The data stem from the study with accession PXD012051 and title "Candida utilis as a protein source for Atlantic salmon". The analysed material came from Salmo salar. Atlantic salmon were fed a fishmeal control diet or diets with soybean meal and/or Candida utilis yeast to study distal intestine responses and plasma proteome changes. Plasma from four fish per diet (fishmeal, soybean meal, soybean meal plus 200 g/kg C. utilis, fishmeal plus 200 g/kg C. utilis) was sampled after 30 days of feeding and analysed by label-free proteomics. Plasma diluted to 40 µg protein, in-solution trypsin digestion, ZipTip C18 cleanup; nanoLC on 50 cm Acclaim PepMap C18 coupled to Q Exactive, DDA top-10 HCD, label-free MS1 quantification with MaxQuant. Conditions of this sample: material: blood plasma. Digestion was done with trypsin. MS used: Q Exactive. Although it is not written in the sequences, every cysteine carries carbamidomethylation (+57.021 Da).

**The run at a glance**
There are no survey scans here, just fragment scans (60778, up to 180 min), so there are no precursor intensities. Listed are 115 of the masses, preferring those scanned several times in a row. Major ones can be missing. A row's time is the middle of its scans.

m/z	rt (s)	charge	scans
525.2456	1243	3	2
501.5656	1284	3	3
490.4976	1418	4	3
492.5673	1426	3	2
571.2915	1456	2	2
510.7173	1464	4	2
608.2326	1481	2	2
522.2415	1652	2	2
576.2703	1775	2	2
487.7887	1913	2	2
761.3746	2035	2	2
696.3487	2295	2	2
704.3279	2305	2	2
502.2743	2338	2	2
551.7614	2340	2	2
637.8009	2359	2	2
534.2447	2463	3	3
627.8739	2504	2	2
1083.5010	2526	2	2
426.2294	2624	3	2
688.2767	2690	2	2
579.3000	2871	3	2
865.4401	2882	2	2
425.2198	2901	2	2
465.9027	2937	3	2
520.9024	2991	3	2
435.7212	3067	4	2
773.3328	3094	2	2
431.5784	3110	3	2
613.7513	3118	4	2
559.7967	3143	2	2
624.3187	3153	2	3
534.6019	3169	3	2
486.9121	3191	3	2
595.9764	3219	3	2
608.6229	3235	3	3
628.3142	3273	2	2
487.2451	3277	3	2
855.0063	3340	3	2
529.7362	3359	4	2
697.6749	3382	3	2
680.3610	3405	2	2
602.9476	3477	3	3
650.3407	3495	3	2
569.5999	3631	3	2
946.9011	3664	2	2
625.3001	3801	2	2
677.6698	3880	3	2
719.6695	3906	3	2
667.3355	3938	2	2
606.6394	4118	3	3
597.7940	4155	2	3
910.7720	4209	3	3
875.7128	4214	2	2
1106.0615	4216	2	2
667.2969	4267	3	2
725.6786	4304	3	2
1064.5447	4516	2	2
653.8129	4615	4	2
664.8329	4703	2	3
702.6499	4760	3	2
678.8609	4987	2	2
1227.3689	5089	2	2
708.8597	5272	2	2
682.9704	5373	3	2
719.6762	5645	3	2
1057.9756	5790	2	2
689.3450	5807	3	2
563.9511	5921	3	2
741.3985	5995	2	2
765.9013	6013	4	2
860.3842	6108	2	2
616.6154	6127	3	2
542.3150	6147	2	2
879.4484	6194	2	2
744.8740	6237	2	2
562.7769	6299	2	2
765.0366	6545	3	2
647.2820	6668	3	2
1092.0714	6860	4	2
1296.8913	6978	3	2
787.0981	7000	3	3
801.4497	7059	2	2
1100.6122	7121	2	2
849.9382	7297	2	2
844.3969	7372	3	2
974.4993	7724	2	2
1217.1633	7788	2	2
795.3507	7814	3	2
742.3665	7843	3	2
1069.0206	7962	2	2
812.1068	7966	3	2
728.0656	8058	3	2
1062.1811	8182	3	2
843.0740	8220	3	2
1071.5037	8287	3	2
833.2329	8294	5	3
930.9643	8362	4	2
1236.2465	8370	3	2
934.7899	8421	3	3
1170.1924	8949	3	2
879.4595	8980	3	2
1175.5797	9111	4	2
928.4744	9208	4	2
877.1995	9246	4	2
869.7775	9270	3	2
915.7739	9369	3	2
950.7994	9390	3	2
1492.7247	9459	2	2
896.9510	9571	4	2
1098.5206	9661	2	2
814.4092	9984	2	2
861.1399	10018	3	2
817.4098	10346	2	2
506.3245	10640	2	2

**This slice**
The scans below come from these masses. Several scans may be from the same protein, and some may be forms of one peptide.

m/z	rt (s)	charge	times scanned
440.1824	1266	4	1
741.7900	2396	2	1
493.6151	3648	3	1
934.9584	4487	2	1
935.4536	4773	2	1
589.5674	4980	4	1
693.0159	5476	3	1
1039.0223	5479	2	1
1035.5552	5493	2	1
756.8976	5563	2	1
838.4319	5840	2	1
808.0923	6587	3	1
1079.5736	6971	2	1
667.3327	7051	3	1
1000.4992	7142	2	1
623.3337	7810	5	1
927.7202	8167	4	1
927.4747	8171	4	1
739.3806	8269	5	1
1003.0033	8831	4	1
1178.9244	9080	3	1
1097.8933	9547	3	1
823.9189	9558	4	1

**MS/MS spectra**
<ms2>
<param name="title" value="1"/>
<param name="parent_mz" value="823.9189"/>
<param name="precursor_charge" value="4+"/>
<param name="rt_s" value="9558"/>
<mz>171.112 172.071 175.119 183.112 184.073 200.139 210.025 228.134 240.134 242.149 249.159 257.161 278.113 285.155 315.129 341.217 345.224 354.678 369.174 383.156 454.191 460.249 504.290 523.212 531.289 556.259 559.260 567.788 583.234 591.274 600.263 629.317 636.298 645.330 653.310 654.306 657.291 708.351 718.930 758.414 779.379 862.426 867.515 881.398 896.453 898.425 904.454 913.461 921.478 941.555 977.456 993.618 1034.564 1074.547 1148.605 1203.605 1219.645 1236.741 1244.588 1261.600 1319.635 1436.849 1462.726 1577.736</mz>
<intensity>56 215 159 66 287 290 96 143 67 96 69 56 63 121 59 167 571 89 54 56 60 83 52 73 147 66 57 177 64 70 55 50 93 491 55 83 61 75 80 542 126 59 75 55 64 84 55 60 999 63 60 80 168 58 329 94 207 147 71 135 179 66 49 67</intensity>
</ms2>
Peptide candidates: {"GNIDGTILEYNAVLGALDNEANIYLNADGLR via the M+1 peak": 0.98}
Marked peaks: int(AV) 171.112 | b2 172.071 | y1 175.119 | int(NI-CO) 200.139 | int(NI) 228.134 | int(LGA) 242.149 | a3 257.161 | int(YN) 278.113 | b3 285.155 | int(NEA) 315.129 | int(AVLG) 341.217 | y3 345.224 | b4-NH3 383.156 | y4 460.249 | y5 531.289 | y6 645.330 | b7-NH3 654.306 | y7 758.414 | y8-NH3 904.454 | b9 913.461 | y8 921.478 | y9 1034.564 | y10 1148.605 | y11 1219.645 | b12-NH3 1244.588 | b12 1261.600 | y13 1462.726

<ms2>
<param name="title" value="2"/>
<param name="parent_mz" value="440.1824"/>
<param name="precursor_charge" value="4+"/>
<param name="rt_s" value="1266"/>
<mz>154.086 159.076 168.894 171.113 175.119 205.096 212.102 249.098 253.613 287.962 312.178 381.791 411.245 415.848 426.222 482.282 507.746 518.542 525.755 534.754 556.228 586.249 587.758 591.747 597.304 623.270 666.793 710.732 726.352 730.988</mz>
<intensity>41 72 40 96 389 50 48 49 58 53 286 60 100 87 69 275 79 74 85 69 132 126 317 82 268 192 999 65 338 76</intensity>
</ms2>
Peptide candidates: {"FGPNCAHECVCHNR": 0.90}
Marked peaks: y1 175.119 | b2 205.096 | y3 426.222 | y12³⁺ 518.542 | y8²⁺ 556.228 | y4 586.249 | y9²⁺ 591.747

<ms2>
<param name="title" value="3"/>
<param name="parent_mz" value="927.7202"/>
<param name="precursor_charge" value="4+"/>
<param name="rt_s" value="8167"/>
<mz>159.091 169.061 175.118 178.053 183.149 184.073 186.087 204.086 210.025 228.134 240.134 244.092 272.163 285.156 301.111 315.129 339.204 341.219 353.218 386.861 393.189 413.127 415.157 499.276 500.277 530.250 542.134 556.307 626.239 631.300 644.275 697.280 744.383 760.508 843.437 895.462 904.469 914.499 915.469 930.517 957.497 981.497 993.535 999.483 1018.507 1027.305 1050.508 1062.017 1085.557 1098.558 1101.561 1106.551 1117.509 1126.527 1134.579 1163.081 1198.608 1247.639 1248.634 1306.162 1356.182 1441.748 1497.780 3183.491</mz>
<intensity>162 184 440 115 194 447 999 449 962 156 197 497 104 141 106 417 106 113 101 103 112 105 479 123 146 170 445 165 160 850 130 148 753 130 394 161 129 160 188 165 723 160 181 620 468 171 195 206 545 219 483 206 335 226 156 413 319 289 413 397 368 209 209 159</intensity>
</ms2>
Peptide candidates: {"ANVDNEALGLTGN[Deamidated]IILTHADLTM[Oxidation]DIQNVITHSMR": 0.55, "ANVDNEALGLTGNIILTHADLTM[Oxidation]DIQNVITHSMR via the M+1 peak": 0.35, "other": 0.10}
Either deamidation, or the instrument picked a heavier isotope.
Marked peaks for the first candidate: b2-NH3 169.061 | y1 175.118 | b2 186.087 | int(NE) 244.092 | int(GLT) 272.163 | b3 285.156 | int(NEA) 315.129 | y3 393.189 | y4 530.250 | b6-NH3 626.239 | y5 631.300 | b7-NH3 697.280 | y6 744.383 | y7 843.437 | y24³⁺ 904.469 | b18-H2O²⁺ 915.469 | y8 957.497 | y17²⁺ 999.483 | y9 1085.557 | b11 1098.558 | y19²⁺ 1106.551 | y20²⁺ 1163.081 | y24²⁺ 1356.182 | y27²⁺ 1497.780

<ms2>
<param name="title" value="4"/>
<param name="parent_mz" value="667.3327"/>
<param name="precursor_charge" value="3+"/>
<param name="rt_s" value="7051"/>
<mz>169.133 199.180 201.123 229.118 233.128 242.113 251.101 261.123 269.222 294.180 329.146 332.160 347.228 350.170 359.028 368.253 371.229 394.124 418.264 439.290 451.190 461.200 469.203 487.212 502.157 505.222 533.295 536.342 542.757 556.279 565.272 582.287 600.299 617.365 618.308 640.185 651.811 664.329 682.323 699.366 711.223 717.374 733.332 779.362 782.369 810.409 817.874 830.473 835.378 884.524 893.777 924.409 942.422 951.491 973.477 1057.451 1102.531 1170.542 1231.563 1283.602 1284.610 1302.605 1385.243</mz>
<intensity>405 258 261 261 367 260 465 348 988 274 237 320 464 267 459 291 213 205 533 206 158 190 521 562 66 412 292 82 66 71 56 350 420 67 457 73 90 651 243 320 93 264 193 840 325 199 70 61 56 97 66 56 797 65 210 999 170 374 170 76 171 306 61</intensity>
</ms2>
Peptide candidates: {"SSATSAIVLLDYDMDASIK": 0.99}
Marked peaks: y4-NH3²⁺ 201.123 | int(LD) 229.118 | b4-H2O 329.146 | y3 347.228 | int(SAIV) 371.229 | int(DYD) 394.124 | y4 418.264 | b6-H2O 487.212 | b6 505.222 | y5 533.295 | b7-H2O 600.299 | b7 618.308 | y6 664.329 | b8-H2O 699.366 | b8 717.374 | y7 779.362 | b9 830.473 | y8-H2O 924.409 | y8 942.422 | y9 1057.451 | y10 1170.542 | y11 1283.602

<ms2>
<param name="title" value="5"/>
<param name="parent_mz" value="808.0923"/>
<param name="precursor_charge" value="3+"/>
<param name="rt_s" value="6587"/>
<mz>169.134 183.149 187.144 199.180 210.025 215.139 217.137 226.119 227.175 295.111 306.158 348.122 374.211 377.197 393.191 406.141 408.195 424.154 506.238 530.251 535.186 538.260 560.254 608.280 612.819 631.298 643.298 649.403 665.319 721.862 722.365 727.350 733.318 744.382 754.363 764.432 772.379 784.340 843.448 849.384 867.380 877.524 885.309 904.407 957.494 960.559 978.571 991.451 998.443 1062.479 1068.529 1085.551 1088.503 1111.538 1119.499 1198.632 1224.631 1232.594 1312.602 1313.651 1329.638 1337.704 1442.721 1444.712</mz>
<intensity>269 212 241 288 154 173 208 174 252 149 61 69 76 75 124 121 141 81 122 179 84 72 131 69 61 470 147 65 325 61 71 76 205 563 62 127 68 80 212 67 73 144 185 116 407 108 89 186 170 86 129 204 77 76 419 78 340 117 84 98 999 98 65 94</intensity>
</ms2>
Peptide candidates: {"IILTHADLTMDIQNVITHSMR": 0.99}
Marked peaks: int(LT-CO) 187.144 | a2 199.180 | int(LT) 215.139 | b2 227.175 | y2 306.158 | int(TMD) 348.122 | y3 393.191 | y4 530.251 | b11²⁺ 612.819 | y5 631.298 | b6 649.403 | y6-NH3 727.350 | y6 744.382 | b7 764.432 | y7 843.448 | b8 877.524 | y8 957.494 | b9-H2O 960.559 | b9 978.571 | y9-NH3 1068.529 | y9 1085.551 | y10 1198.632 | b11 1224.631 | y11 1313.651 | b12 1337.704 | y12 1444.712

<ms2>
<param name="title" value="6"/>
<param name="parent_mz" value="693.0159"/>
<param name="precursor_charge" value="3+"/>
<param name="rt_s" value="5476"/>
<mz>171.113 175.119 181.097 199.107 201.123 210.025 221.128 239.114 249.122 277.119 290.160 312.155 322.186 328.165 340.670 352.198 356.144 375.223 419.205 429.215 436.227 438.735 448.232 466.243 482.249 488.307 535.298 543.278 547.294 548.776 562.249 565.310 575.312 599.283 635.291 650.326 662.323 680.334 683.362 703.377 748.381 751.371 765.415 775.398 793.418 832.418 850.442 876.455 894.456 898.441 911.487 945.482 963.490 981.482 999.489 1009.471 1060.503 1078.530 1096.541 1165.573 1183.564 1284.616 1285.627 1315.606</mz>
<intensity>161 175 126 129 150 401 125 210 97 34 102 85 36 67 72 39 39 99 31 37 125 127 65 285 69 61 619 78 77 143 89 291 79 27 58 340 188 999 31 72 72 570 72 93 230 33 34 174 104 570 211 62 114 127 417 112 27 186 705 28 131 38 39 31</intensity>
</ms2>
Peptide candidates: {"HTLNVDITSPTFTDVNFR": 0.99}
Marked peaks: int(PT-CO) 171.113 | y1 175.119 | int(PT-H2O) 181.097 | int(PT) 199.107 | int(TF-CO) 221.128 | b2 239.114 | int(TF) 249.122 | y2 322.186 | b6²⁺ 340.670 | b3 352.198 | y3-NH3 419.205 | y3 436.227 | b8-H2O²⁺ 438.735 | b4-H2O 448.232 | b4 466.243 | b9-H2O²⁺ 482.249 | y4 535.298 | b5-H2O 547.294 | y9²⁺ 548.776 | int(PTFTD) 562.249 | b5 565.310 | y5 650.326 | b6-H2O 662.323 | b6 680.334 | y6 751.371 | b7 793.418 | b8-H2O 876.455 | b8 894.456 | y7 898.441 | b9-H2O 963.490 | y8 999.489 | y9-H2O 1078.530 | y9 1096.541 | y10-H2O 1165.573 | y10 1183.564 | y11 1284.616 | y11 isotope 1285.627

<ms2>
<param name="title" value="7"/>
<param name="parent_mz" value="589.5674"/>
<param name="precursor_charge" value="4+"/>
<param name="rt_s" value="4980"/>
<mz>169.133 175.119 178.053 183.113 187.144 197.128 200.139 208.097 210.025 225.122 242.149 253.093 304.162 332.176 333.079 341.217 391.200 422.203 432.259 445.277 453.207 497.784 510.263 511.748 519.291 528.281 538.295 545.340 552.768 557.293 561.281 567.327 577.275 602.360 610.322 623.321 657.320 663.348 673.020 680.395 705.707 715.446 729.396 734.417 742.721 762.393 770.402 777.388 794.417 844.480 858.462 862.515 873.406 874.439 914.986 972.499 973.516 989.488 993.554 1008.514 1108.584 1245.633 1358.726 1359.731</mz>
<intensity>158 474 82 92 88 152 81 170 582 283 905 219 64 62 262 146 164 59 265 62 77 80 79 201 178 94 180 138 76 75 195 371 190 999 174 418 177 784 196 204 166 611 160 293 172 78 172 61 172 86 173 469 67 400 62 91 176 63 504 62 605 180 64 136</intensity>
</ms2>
Peptide candidates: {"LQVADNKEVLHDMFLGLKER": 0.99}
Marked peaks: y1 175.119 | b2-NH3 225.122 | b2 242.149 | int(HD) 253.093 | y2 304.162 | b3 341.217 | y3 432.259 | b5-NH3 510.263 | y4 545.340 | y5 602.360 | y15³⁺ 610.322 | y10²⁺ 623.321 | y6 715.446 | y12²⁺ 729.396 | y7 862.515 | y15²⁺ 914.986 | y16²⁺ 972.499 | y8 993.554 | y9 1108.584 | y10 1245.633 | y11 1358.726

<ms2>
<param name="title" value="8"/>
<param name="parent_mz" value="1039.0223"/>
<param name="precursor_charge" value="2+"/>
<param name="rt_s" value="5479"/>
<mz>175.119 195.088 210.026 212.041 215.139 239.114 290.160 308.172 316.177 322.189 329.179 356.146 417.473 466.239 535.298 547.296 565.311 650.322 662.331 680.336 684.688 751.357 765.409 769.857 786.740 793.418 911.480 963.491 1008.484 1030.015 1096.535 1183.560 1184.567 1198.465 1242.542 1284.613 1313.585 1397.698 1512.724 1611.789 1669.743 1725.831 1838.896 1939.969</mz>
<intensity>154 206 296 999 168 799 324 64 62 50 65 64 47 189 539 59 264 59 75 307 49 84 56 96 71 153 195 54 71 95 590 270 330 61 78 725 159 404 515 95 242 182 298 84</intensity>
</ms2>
Same neutral mass as scan 6, in a different charge state and at about the same time. Shared peaks include scan 6's b7, y1, y2, y4, y5, y9, y10 and y11.
Peptide candidates: {"HTLNVDITSPTFTDVNFR": 0.99}
Marked peaks: y1 175.119 | int(TL) 215.139 | b2 239.114 | y2 322.189 | int(TLN) 329.179 | b4 466.239 | y4 535.298 | b5-H2O 547.296 | b5 565.311 | y5 650.322 | b6-H2O 662.331 | b6 680.336 | b7 793.418 | b9-H2O 963.491 | precursor-H2O²⁺ 1030.015 | y9 1096.535 | y10 1183.560 | y10 isotope 1184.567 | y11 1284.613 | y12 1397.698 | y13 1512.724 | y14 1611.789 | y15 1725.831 | y16 1838.896 | y17 1939.969

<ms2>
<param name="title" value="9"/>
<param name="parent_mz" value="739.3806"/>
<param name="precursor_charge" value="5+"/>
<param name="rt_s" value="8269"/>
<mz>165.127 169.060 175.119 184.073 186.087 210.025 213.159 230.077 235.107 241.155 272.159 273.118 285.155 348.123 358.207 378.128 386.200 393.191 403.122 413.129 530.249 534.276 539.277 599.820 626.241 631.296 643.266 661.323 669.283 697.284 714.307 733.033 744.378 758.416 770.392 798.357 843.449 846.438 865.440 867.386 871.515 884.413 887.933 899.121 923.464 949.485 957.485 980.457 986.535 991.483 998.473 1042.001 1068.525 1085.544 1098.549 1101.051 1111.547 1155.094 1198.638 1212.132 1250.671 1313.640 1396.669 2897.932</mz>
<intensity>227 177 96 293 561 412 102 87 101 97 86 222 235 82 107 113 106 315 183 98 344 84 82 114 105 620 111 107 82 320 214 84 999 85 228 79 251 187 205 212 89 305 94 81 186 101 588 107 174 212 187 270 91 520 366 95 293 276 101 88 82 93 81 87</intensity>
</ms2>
Peptide candidates: {"ANVDNEALGLTGNIILTHADLTMDIQNVITHSMR via the M+2 peak": 0.95}
Marked peaks: b2-NH3 169.060 | y1 175.119 | b2 186.087 | int(VI) 213.159 | int(DN) 230.077 | int(GLT) 272.159 | int(TGN) 273.118 | b3 285.155 | int(TMD) 348.123 | int(LTGN) 386.200 | y3 393.191 | y4 530.249 | y9-H2O²⁺ 534.276 | y10²⁺ 599.820 | b6-NH3 626.241 | y5 631.296 | b6 643.266 | y17³⁺ 661.323 | b7-NH3 697.284 | b7 714.307 | y6 744.378 | y20³⁺ 770.392 | y7 843.449 | b9-NH3 867.386 | b9 884.413 | precursor⁴⁺ 923.464 | y8 957.485 | b10-NH3 980.457 | y17²⁺ 991.483 | y18²⁺ 1042.001 | y9-NH3 1068.525 | y9 1085.544 | b11 1098.549 | y20²⁺ 1155.094 | y10 1198.638 | y11 1313.640

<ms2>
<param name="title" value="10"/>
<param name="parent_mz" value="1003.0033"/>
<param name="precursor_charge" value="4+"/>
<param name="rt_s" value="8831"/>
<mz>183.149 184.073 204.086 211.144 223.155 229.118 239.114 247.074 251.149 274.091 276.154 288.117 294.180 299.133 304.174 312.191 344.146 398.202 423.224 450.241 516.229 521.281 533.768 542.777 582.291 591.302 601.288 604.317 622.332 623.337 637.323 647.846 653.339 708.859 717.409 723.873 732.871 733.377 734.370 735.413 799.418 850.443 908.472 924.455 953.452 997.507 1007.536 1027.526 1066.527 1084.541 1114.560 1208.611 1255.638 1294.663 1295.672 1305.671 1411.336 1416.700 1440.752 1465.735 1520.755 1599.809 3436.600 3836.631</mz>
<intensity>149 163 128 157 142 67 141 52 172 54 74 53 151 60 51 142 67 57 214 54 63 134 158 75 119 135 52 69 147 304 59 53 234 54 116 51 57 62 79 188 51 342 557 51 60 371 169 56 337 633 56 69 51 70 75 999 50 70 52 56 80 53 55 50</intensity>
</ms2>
Peptide candidates: {"HIAQATIDFSPLTSLTADVEIDM[Oxidation]SQPSNVGDISLFEK via the M+3 peak": 0.99}
Marked peaks: int(PL-CO) 183.149 | int(PL) 211.144 | a2 223.155 | int(ID) 229.118 | b2 251.149 | y2 276.154 | int(TAD) 288.117 | int(PLT-H2O) 294.180 | int(PSN) 299.133 | b3-H2O 304.174 | int(PLT) 312.191 | int(DVE) 344.146 | int(PSNV) 398.202 | y3 423.224 | b4 450.241 | b5 521.281 | b10-H2O²⁺ 533.768 | b10²⁺ 542.777 | b11-H2O²⁺ 582.291 | b11²⁺ 591.302 | b6-H2O 604.317 | b6 622.332 | y5 623.337 | b12²⁺ 647.846 | y12²⁺ 653.339 | y13-NH3²⁺ 708.859 | b7-H2O 717.409 | b14-H2O²⁺ 732.871 | b14-NH3²⁺ 733.377 | b7 735.413 | b8 850.443 | y8 908.472 | b9 997.507 | y9 1007.536 | b10-H2O 1066.527 | b10 1084.541 | y11 1208.611 | b12 1294.663 | b12 isotope 1295.672 | y12 1305.671 | y13-NH3 1416.700 | b14-NH3 1465.735 | y14 1520.755

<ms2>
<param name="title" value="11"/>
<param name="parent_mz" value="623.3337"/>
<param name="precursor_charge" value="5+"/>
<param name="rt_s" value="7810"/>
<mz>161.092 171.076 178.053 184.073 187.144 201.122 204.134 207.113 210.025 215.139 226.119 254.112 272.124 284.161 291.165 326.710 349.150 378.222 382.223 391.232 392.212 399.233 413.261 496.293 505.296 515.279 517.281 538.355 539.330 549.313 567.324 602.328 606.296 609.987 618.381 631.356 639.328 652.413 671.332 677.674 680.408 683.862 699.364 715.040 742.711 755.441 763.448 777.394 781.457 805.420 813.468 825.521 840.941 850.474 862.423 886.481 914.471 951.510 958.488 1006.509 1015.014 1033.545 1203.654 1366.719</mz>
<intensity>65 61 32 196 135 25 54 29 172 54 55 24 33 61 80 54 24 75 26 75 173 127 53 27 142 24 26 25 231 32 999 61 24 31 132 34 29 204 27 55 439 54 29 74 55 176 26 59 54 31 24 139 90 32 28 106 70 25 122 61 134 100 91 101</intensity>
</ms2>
Peptide candidates: {"ERLPAITSTLNSFADKYGIFMHLITSGK via the M+2 peak": 0.98}
Marked peaks: int(IT-CO) 187.144 | y2 204.134 | int(IT) 215.139 | b5²⁺ 284.161 | y3 291.165 | int(NSF) 349.150 | y7²⁺ 378.222 | b7-H2O²⁺ 382.223 | b7²⁺ 391.232 | y4 392.212 | b3 399.233 | b4 496.293 | y5 505.296 | y9²⁺ 517.281 | a5 539.330 | b5-H2O 549.313 | b5 567.324 | y11²⁺ 602.328 | y16³⁺ 609.987 | y6 618.381 | a6 652.413 | b6 680.408 | y12²⁺ 683.862 | y7 755.441 | b7-H2O 763.448 | y21³⁺ 777.394 | b7 781.457 | y14²⁺ 805.420 | y15²⁺ 840.941 | b8-H2O 850.474 | y8 886.481 | y16²⁺ 914.471 | b9-H2O 951.510 | y18-NH3²⁺ 1006.509 | y18²⁺ 1015.014 | y9 1033.545 | y11 1203.654 | y12 1366.719

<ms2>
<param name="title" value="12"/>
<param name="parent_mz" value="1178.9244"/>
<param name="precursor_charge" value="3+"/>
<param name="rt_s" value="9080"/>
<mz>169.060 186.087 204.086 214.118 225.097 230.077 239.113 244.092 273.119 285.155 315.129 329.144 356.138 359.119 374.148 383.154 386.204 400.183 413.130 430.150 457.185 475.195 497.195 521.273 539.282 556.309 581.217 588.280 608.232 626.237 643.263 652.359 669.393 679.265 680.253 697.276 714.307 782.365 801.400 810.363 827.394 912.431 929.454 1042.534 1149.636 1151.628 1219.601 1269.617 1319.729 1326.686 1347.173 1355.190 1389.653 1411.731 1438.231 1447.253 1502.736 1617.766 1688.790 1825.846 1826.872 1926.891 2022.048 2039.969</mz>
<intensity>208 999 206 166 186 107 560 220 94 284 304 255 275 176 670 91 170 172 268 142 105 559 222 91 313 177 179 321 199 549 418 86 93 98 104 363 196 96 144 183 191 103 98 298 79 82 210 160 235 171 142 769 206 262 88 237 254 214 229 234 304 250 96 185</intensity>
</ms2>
Peptide candidates: {"ANVDNEALGLTGNIILTHADLTMDIQNVITHSM": 0.99}
Marked peaks: b2-NH3 169.060 | b2 186.087 | int(NV) 214.118 | int(HS) 225.097 | int(DN) 230.077 | int(TH) 239.113 | int(NE) 244.092 | int(TGN) 273.119 | b3 285.155 | int(NEA) 315.129 | int(NVD) 329.144 | y3-H2O 356.138 | int(DNE) 359.119 | y3 374.148 | b4-NH3 383.154 | int(LTGN) 386.204 | b4 400.183 | y4-H2O 457.185 | y4 475.195 | b5-NH3 497.195 | y5 588.280 | b6-NH3 626.237 | b6 643.263 | b7-NH3 697.276 | b7 714.307 | y7 801.400 | b8-NH3 810.363 | b8 827.394 | y8-NH3 912.431 | y8 929.454 | y9 1042.534 | b13 1269.617 | y12 1389.653 | y27-NH3²⁺ 1438.231 | y13 1502.736 | y14 1617.766 | y15 1688.790 | y16 1825.846 | y17 1926.891 | y18 2039.969

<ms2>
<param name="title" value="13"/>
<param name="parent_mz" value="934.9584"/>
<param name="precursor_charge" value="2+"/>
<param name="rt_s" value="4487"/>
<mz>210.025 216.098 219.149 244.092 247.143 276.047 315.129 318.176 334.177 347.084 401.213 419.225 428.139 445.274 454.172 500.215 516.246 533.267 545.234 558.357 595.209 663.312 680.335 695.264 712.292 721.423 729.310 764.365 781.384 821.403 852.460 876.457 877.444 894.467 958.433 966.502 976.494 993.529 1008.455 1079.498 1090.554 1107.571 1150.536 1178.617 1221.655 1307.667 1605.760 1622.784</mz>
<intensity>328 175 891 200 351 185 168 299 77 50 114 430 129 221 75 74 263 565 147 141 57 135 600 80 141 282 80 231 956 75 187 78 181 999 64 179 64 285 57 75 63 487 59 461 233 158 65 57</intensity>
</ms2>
Peptide candidates: {"FVSNNEANVLTFNTNGK": 0.99}
Marked peaks: int(NT) 216.098 | a2 219.149 | int(NE) 244.092 | b2 247.143 | int(NEA) 315.129 | y3 318.176 | b3 334.177 | y4-H2O 401.213 | y4 419.225 | y5-NH3 516.246 | y5 533.267 | b5-NH3 545.234 | y6-NH3 663.312 | y6 680.335 | y7-NH3 764.365 | y7 781.384 | y8-H2O 876.457 | y8-NH3 877.444 | y8 894.467 | b9-NH3 958.433 | y9 993.529 | y10-NH3 1090.554 | y10 1107.571 | y11 1178.617 | y12 1307.667 | y15-NH3 1605.760 | y15 1622.784

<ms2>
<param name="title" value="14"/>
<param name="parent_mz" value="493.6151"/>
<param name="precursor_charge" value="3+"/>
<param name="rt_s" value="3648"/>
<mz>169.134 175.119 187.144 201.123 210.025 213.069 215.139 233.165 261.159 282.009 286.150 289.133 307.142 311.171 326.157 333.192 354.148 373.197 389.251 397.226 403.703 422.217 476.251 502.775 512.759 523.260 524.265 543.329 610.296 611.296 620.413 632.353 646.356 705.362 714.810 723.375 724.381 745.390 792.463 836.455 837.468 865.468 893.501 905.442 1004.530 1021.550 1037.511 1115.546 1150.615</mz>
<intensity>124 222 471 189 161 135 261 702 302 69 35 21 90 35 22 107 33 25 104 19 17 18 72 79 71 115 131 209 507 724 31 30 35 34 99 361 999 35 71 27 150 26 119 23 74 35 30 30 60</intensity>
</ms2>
Peptide candidates: {"ITLEQTGDKFVVK via the M+1 peak": 0.85, "other": 0.15}
Marked peaks: a2 187.144 | b2 215.139 | y9-NH3²⁺ 502.775 | y5 620.413 | y11²⁺ 632.353 | y7 792.463 | y8 893.501 | y9-NH3 1004.530 | y9 1021.550 | y10 1150.615

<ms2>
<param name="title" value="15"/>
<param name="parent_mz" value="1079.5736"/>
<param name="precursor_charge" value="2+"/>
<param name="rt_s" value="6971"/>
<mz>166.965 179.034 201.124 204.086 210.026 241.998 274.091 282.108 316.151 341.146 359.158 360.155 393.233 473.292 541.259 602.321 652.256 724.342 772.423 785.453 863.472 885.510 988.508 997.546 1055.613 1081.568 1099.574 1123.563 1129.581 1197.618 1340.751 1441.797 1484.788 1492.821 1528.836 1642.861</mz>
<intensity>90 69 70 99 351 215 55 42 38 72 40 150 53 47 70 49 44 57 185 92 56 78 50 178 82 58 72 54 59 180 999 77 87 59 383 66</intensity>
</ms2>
Peptide candidates: {"DGVSASISTPSTGLLGLELQGR": 0.90}
Marked peaks: int(SI) 201.124 | b4-H2O 341.146 | b4 359.158 | y4 473.292 | y5 602.321 | y7 772.423 | y8 885.510 | y10 1055.613 | y13 1340.751 | y14 1441.797 | y15 1528.836

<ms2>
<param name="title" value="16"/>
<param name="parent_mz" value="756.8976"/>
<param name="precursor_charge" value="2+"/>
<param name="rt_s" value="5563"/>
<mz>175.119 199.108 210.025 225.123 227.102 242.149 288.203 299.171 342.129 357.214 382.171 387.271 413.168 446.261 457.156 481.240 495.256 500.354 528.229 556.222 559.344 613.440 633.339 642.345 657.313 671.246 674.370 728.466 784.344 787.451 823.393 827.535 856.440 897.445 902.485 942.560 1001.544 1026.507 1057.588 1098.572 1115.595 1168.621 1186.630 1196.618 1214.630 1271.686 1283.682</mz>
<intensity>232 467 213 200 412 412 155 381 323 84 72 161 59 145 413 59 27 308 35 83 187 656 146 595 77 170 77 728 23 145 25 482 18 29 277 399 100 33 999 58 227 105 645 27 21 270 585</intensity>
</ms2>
Peptide candidates: {"ASAPEDDVDILVIR": 0.99}
Marked peaks: y1 175.119 | int(PE-CO) 199.108 | int(PE) 227.102 | y2 288.203 | int(PED) 342.129 | y3 387.271 | int(APED) 413.168 | int(PEDD) 457.156 | y4 500.354 | int(PEDDV) 556.222 | y5 613.440 | y11-H2O²⁺ 633.339 | y11²⁺ 642.345 | y6 728.466 | y7 827.535 | y8 942.560 | y9 1057.588 | y10-H2O 1168.621 | y10 1186.630 | y11 1283.682

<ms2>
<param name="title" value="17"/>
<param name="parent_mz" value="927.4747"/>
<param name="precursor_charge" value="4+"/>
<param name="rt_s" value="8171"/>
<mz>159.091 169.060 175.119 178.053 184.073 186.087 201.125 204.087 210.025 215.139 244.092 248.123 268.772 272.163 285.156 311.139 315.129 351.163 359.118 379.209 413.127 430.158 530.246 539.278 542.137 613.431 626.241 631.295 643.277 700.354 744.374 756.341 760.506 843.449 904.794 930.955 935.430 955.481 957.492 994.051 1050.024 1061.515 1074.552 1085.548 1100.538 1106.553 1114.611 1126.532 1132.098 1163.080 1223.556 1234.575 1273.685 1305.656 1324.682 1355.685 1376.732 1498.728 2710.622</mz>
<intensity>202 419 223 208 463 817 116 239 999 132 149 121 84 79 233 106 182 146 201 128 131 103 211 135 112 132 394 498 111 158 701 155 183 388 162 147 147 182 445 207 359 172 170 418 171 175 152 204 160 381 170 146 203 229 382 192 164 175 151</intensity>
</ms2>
Compared with scan 12, this peptide measures about 172.12 Da heavier. Recurring here: scan 12's b2, b3 and b6.
Peptide candidates: {"ANVDNEALGLTGNIILTHADLTM[Oxidation]DIQNVITHSMR": 0.90}
Marked peaks: b2-NH3 169.060 | y1 175.119 | b2 186.087 | int(LT) 215.139 | int(NE) 244.092 | b3 285.156 | int(NEA) 315.129 | int(DNE) 359.118 | int(DNEA) 430.158 | y4 530.246 | b6-NH3 626.241 | y5 631.295 | b6 643.277 | y6 744.374 | y7 843.449 | y16²⁺ 930.955 | y8 957.492 | y18²⁺ 1050.024 | y19-CH4SO²⁺ 1074.552 | y9 1085.548 | y19²⁺ 1106.553 | y20²⁺ 1163.080 | y24²⁺ 1355.685

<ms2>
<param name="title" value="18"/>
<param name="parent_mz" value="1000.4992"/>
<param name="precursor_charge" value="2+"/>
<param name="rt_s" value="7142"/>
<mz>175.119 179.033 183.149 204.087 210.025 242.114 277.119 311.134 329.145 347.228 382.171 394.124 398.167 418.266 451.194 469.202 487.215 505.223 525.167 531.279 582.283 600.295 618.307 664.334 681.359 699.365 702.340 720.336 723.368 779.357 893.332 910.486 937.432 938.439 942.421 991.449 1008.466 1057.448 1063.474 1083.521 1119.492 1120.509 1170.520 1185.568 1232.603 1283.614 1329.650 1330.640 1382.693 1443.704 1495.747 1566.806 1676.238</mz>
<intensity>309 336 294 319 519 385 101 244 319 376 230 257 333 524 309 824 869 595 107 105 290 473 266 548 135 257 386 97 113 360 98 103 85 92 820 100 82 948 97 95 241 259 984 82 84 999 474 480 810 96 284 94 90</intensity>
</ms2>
The same neutral mass as scan 4, at another charge, but 2 min later. Recurring here: scan 4's y3, y4, y6, y7, y8, y9, y10 and y11.
Peptide candidates: {"SSATSAIVLLDYDMDASIK": 0.99}
Marked peaks: b4-H2O 329.145 | y3 347.228 | int(DYD) 394.124 | y4 418.266 | b6-H2O 487.215 | b6 505.223 | int(DYDM) 525.167 | b7-H2O 600.295 | b7 618.307 | y6 664.334 | b8-H2O 699.365 | y7 779.357 | y8 942.421 | y9 1057.448 | y10 1170.520 | y11 1283.614 | y12 1382.693 | y14 1566.806

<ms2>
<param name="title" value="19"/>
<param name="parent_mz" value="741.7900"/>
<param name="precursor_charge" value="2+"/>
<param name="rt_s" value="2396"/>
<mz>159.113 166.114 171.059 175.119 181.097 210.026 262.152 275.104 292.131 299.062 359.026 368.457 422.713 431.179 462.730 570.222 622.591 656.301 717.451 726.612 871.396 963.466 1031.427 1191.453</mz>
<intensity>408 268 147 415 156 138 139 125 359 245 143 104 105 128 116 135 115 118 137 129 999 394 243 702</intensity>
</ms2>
Peptide candidates: {"YQCCPGYYESR": 0.99}
Marked peaks: y1 175.119 | y2 262.152 | b2-NH3 275.104 | b2 292.131 | y7 871.396 | y8 1031.427 | y9 1191.453

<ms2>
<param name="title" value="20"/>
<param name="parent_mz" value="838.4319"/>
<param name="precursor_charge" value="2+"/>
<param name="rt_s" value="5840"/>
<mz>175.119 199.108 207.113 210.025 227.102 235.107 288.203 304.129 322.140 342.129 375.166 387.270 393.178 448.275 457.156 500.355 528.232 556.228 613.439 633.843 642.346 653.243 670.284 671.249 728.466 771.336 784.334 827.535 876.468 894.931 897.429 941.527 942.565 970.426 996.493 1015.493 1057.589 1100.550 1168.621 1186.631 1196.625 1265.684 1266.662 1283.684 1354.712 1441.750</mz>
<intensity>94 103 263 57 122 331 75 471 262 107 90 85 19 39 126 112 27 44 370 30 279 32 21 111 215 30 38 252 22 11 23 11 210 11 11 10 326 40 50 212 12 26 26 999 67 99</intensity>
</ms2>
Compared with scan 16, the neutral mass is about 163.07 Da heavier. Recurring here: scan 16's y5, y6, y7, y8, y9, y10, y11 and y11²⁺.
Peptide candidates: {"YASAPEDDVDILVIR": 0.99}
Marked peaks: y1 175.119 | int(PE-CO) 199.108 | a2 207.113 | int(PE) 227.102 | b2 235.107 | y2 288.203 | b3-H2O 304.129 | b3 322.140 | int(PED) 342.129 | b4-H2O 375.166 | y3 387.270 | b4 393.178 | int(PEDD) 457.156 | y4 500.355 | int(PEDDV) 556.228 | y5 613.439 | y11²⁺ 642.346 | int(PEDDVD) 671.249 | y6 728.466 | y7 827.535 | y8 942.565 | y9 1057.589 | y10-H2O 1168.621 | y10 1186.631 | y11-H2O 1265.684 | y11-NH3 1266.662 | y11 1283.684 | y12 1354.712 | y13 1441.750

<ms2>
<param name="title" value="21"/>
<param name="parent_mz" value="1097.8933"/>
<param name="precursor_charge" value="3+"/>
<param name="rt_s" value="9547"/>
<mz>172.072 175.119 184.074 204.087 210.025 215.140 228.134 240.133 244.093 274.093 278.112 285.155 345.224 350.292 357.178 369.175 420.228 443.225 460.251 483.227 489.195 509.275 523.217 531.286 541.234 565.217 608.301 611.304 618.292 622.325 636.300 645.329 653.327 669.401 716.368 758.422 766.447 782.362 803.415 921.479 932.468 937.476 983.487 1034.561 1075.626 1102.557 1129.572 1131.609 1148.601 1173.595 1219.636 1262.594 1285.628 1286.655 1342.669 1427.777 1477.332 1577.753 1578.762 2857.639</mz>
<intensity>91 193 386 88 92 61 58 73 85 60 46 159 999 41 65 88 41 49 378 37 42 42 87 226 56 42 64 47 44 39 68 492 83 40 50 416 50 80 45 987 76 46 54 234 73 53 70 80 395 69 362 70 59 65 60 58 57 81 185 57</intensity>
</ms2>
Peptide candidates: {"GNIDGTILEYNAVLGALDNEANIYLNADGLR": 0.90}
Marked peaks: b2 172.072 | y1 175.119 | int(TI) 215.140 | int(NI) 228.134 | int(NE) 244.093 | int(YN) 278.112 | b3 285.155 | y3 345.224 | int(GALD) 357.178 | y4-NH3 443.225 | y4 460.251 | y9-NH3²⁺ 509.275 | y5 531.286 | y6 645.329 | b7-H2O 653.327 | y7 758.422 | y8 921.479 | y9 1034.561 | y10 1148.601 | y11 1219.636 | b13-H2O 1342.669 | y14 1577.753

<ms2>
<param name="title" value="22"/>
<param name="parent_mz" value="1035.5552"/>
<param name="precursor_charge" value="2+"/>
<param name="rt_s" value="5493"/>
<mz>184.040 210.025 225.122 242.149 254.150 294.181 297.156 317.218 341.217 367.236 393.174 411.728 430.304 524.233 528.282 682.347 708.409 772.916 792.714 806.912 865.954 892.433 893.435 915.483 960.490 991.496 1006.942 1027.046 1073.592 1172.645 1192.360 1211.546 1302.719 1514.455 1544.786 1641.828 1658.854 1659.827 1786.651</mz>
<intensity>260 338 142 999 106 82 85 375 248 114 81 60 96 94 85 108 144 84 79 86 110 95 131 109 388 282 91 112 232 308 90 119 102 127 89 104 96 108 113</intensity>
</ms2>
Compared with scan 7, this peptide measures about 285.14 Da lighter. Shared peaks include that scan's b2 and b3. Shifted by that mass: that scan's y5 to 317.218 (y3 here), y6 to 430.304 (y4 here), y8 to 708.409 (y6 here), y10 to 960.490 (y8 here), y11 to 1073.592 (y9 here).
Peptide candidates: {"LQVADNKEVLHDMFLGLK": 0.99}
Marked peaks: b2-NH3 225.122 | b2 242.149 | y3 317.218 | b3 341.217 | y4 430.304 | y9-H2O²⁺ 528.282 | y6 708.409 | y8 960.490 | precursor-NH3²⁺ 1027.046 | y9 1073.592 | y10 1172.645 | y14-NH3 1641.828 | y14 1658.854

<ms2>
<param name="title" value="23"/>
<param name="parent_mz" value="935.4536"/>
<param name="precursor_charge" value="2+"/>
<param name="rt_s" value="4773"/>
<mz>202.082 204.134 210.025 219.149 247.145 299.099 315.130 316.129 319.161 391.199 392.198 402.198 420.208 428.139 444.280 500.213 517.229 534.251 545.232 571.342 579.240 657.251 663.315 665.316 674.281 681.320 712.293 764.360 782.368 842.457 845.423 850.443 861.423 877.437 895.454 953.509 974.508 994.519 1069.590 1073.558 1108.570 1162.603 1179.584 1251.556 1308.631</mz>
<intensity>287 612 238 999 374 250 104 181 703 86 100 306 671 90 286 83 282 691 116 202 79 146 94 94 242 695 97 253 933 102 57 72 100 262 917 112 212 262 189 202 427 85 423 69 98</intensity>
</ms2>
Relative to scan 13, the neutral mass is about 0.99 Da heavier. The peaks in common include that scan's b2. Moved by the same mass: scan 13's y3 to 319.161, y4 to 420.208, y5 to 534.251, y6 to 681.320, y7 to 782.368.
Peptide candidates: {"FVSNNEANVLTFNTN[Deamidated]GK": 0.99}
Marked peaks: int(SN) 202.082 | y2 204.134 | a2 219.149 | b2 247.145 | int(NEA) 315.130 | y3 319.161 | y4-H2O 402.198 | y4 420.208 | y5-NH3 517.229 | y5 534.251 | b5-NH3 545.232 | y6-H2O 663.315 | b6-NH3 674.281 | y6 681.320 | y7-H2O 764.360 | y7 782.368 | y8-H2O 877.437 | y8 895.454 | y9 994.519 | y10 1108.570 | y12 1308.631

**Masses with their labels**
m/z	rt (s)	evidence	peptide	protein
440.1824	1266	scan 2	FGPNCAHECVCHNR	Platelet endothelial aggregation receptor 1 isoform X1 (A0A1S3RWT6)
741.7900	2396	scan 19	YQCCPGYYESR	Platelet endothelial aggregation receptor 1 isoform X1 (A0A1S3RWT6)
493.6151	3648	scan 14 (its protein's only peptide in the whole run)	ITLEQTGDKFVVK via the M+1 peak	FABPI (rests on one peptide)
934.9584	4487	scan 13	FVSNNEANVLTFNTNGK	apobb.1
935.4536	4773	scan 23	FVSNNEANVLTFNTN[Deamidated]GK	apobb.1
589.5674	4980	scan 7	LQVADNKEVLHDMFLGLKER	apobb.1
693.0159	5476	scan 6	HTLNVDITSPTFTDVNFR	apobb.1
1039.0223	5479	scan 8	HTLNVDITSPTFTDVNFR	apobb.1
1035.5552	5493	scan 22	LQVADNKEVLHDMFLGLK	apobb.1
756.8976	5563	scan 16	ASAPEDDVDILVIR	apobb.1
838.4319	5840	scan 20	YASAPEDDVDILVIR	apobb.1
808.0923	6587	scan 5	IILTHADLTMDIQNVITHSMR	apobb.1
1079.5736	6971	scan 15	DGVSASISTPSTGLLGLELQGR	apobb.1
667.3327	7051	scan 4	SSATSAIVLLDYDMDASIK	apobb.1
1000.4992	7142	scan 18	SSATSAIVLLDYDMDASIK	apobb.1
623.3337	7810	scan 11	ERLPAITSTLNSFADKYGIFMHLITSGK via the M+2 peak	apobb.1
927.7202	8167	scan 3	ANVDNEALGLTGN[Deamidated]IILTHADLTM[Oxidation]DIQNVITHSMR (uncertain)	apobb.1
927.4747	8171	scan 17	ANVDNEALGLTGNIILTHADLTM[Oxidation]DIQNVITHSMR	apobb.1
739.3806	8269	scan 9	ANVDNEALGLTGNIILTHADLTMDIQNVITHSMR via the M+2 peak	apobb.1
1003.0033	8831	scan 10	HIAQATIDFSPLTSLTADVEIDM[Oxidation]SQPSNVGDISLFEK via the M+3 peak	apobb.1
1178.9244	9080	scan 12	ANVDNEALGLTGNIILTHADLTMDIQNVITHSM	apobb.1
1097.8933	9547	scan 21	GNIDGTILEYNAVLGALDNEANIYLNADGLR	apobb.1
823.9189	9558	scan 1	GNIDGTILEYNAVLGALDNEANIYLNADGLR via the M+1 peak	apobb.1

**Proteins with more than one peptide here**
- Scans 1, 3, 4, 5, 6, 7, 8, 9, 10, 11, 12, 13, 15, 16, 17, 18, 20, 21, 22 and 23: 14 peptides of Apolipoprotein B-100 isoform X1 (apobb.1, A0A1S3M8X5). These scans cover residues 3189-3219, 3261-3314, 3358-3410, 3422-3439, 3445-3466, 3479-3493 and 3504-3549 of its 3630 residues.
- Scans 2 and 19: 2 peptides of Platelet endothelial aggregation receptor 1 isoform X1 (LOC106605310, A0A1S3RWT6). These scans cover residues 89-99 and 265-278 of its 1017 residues.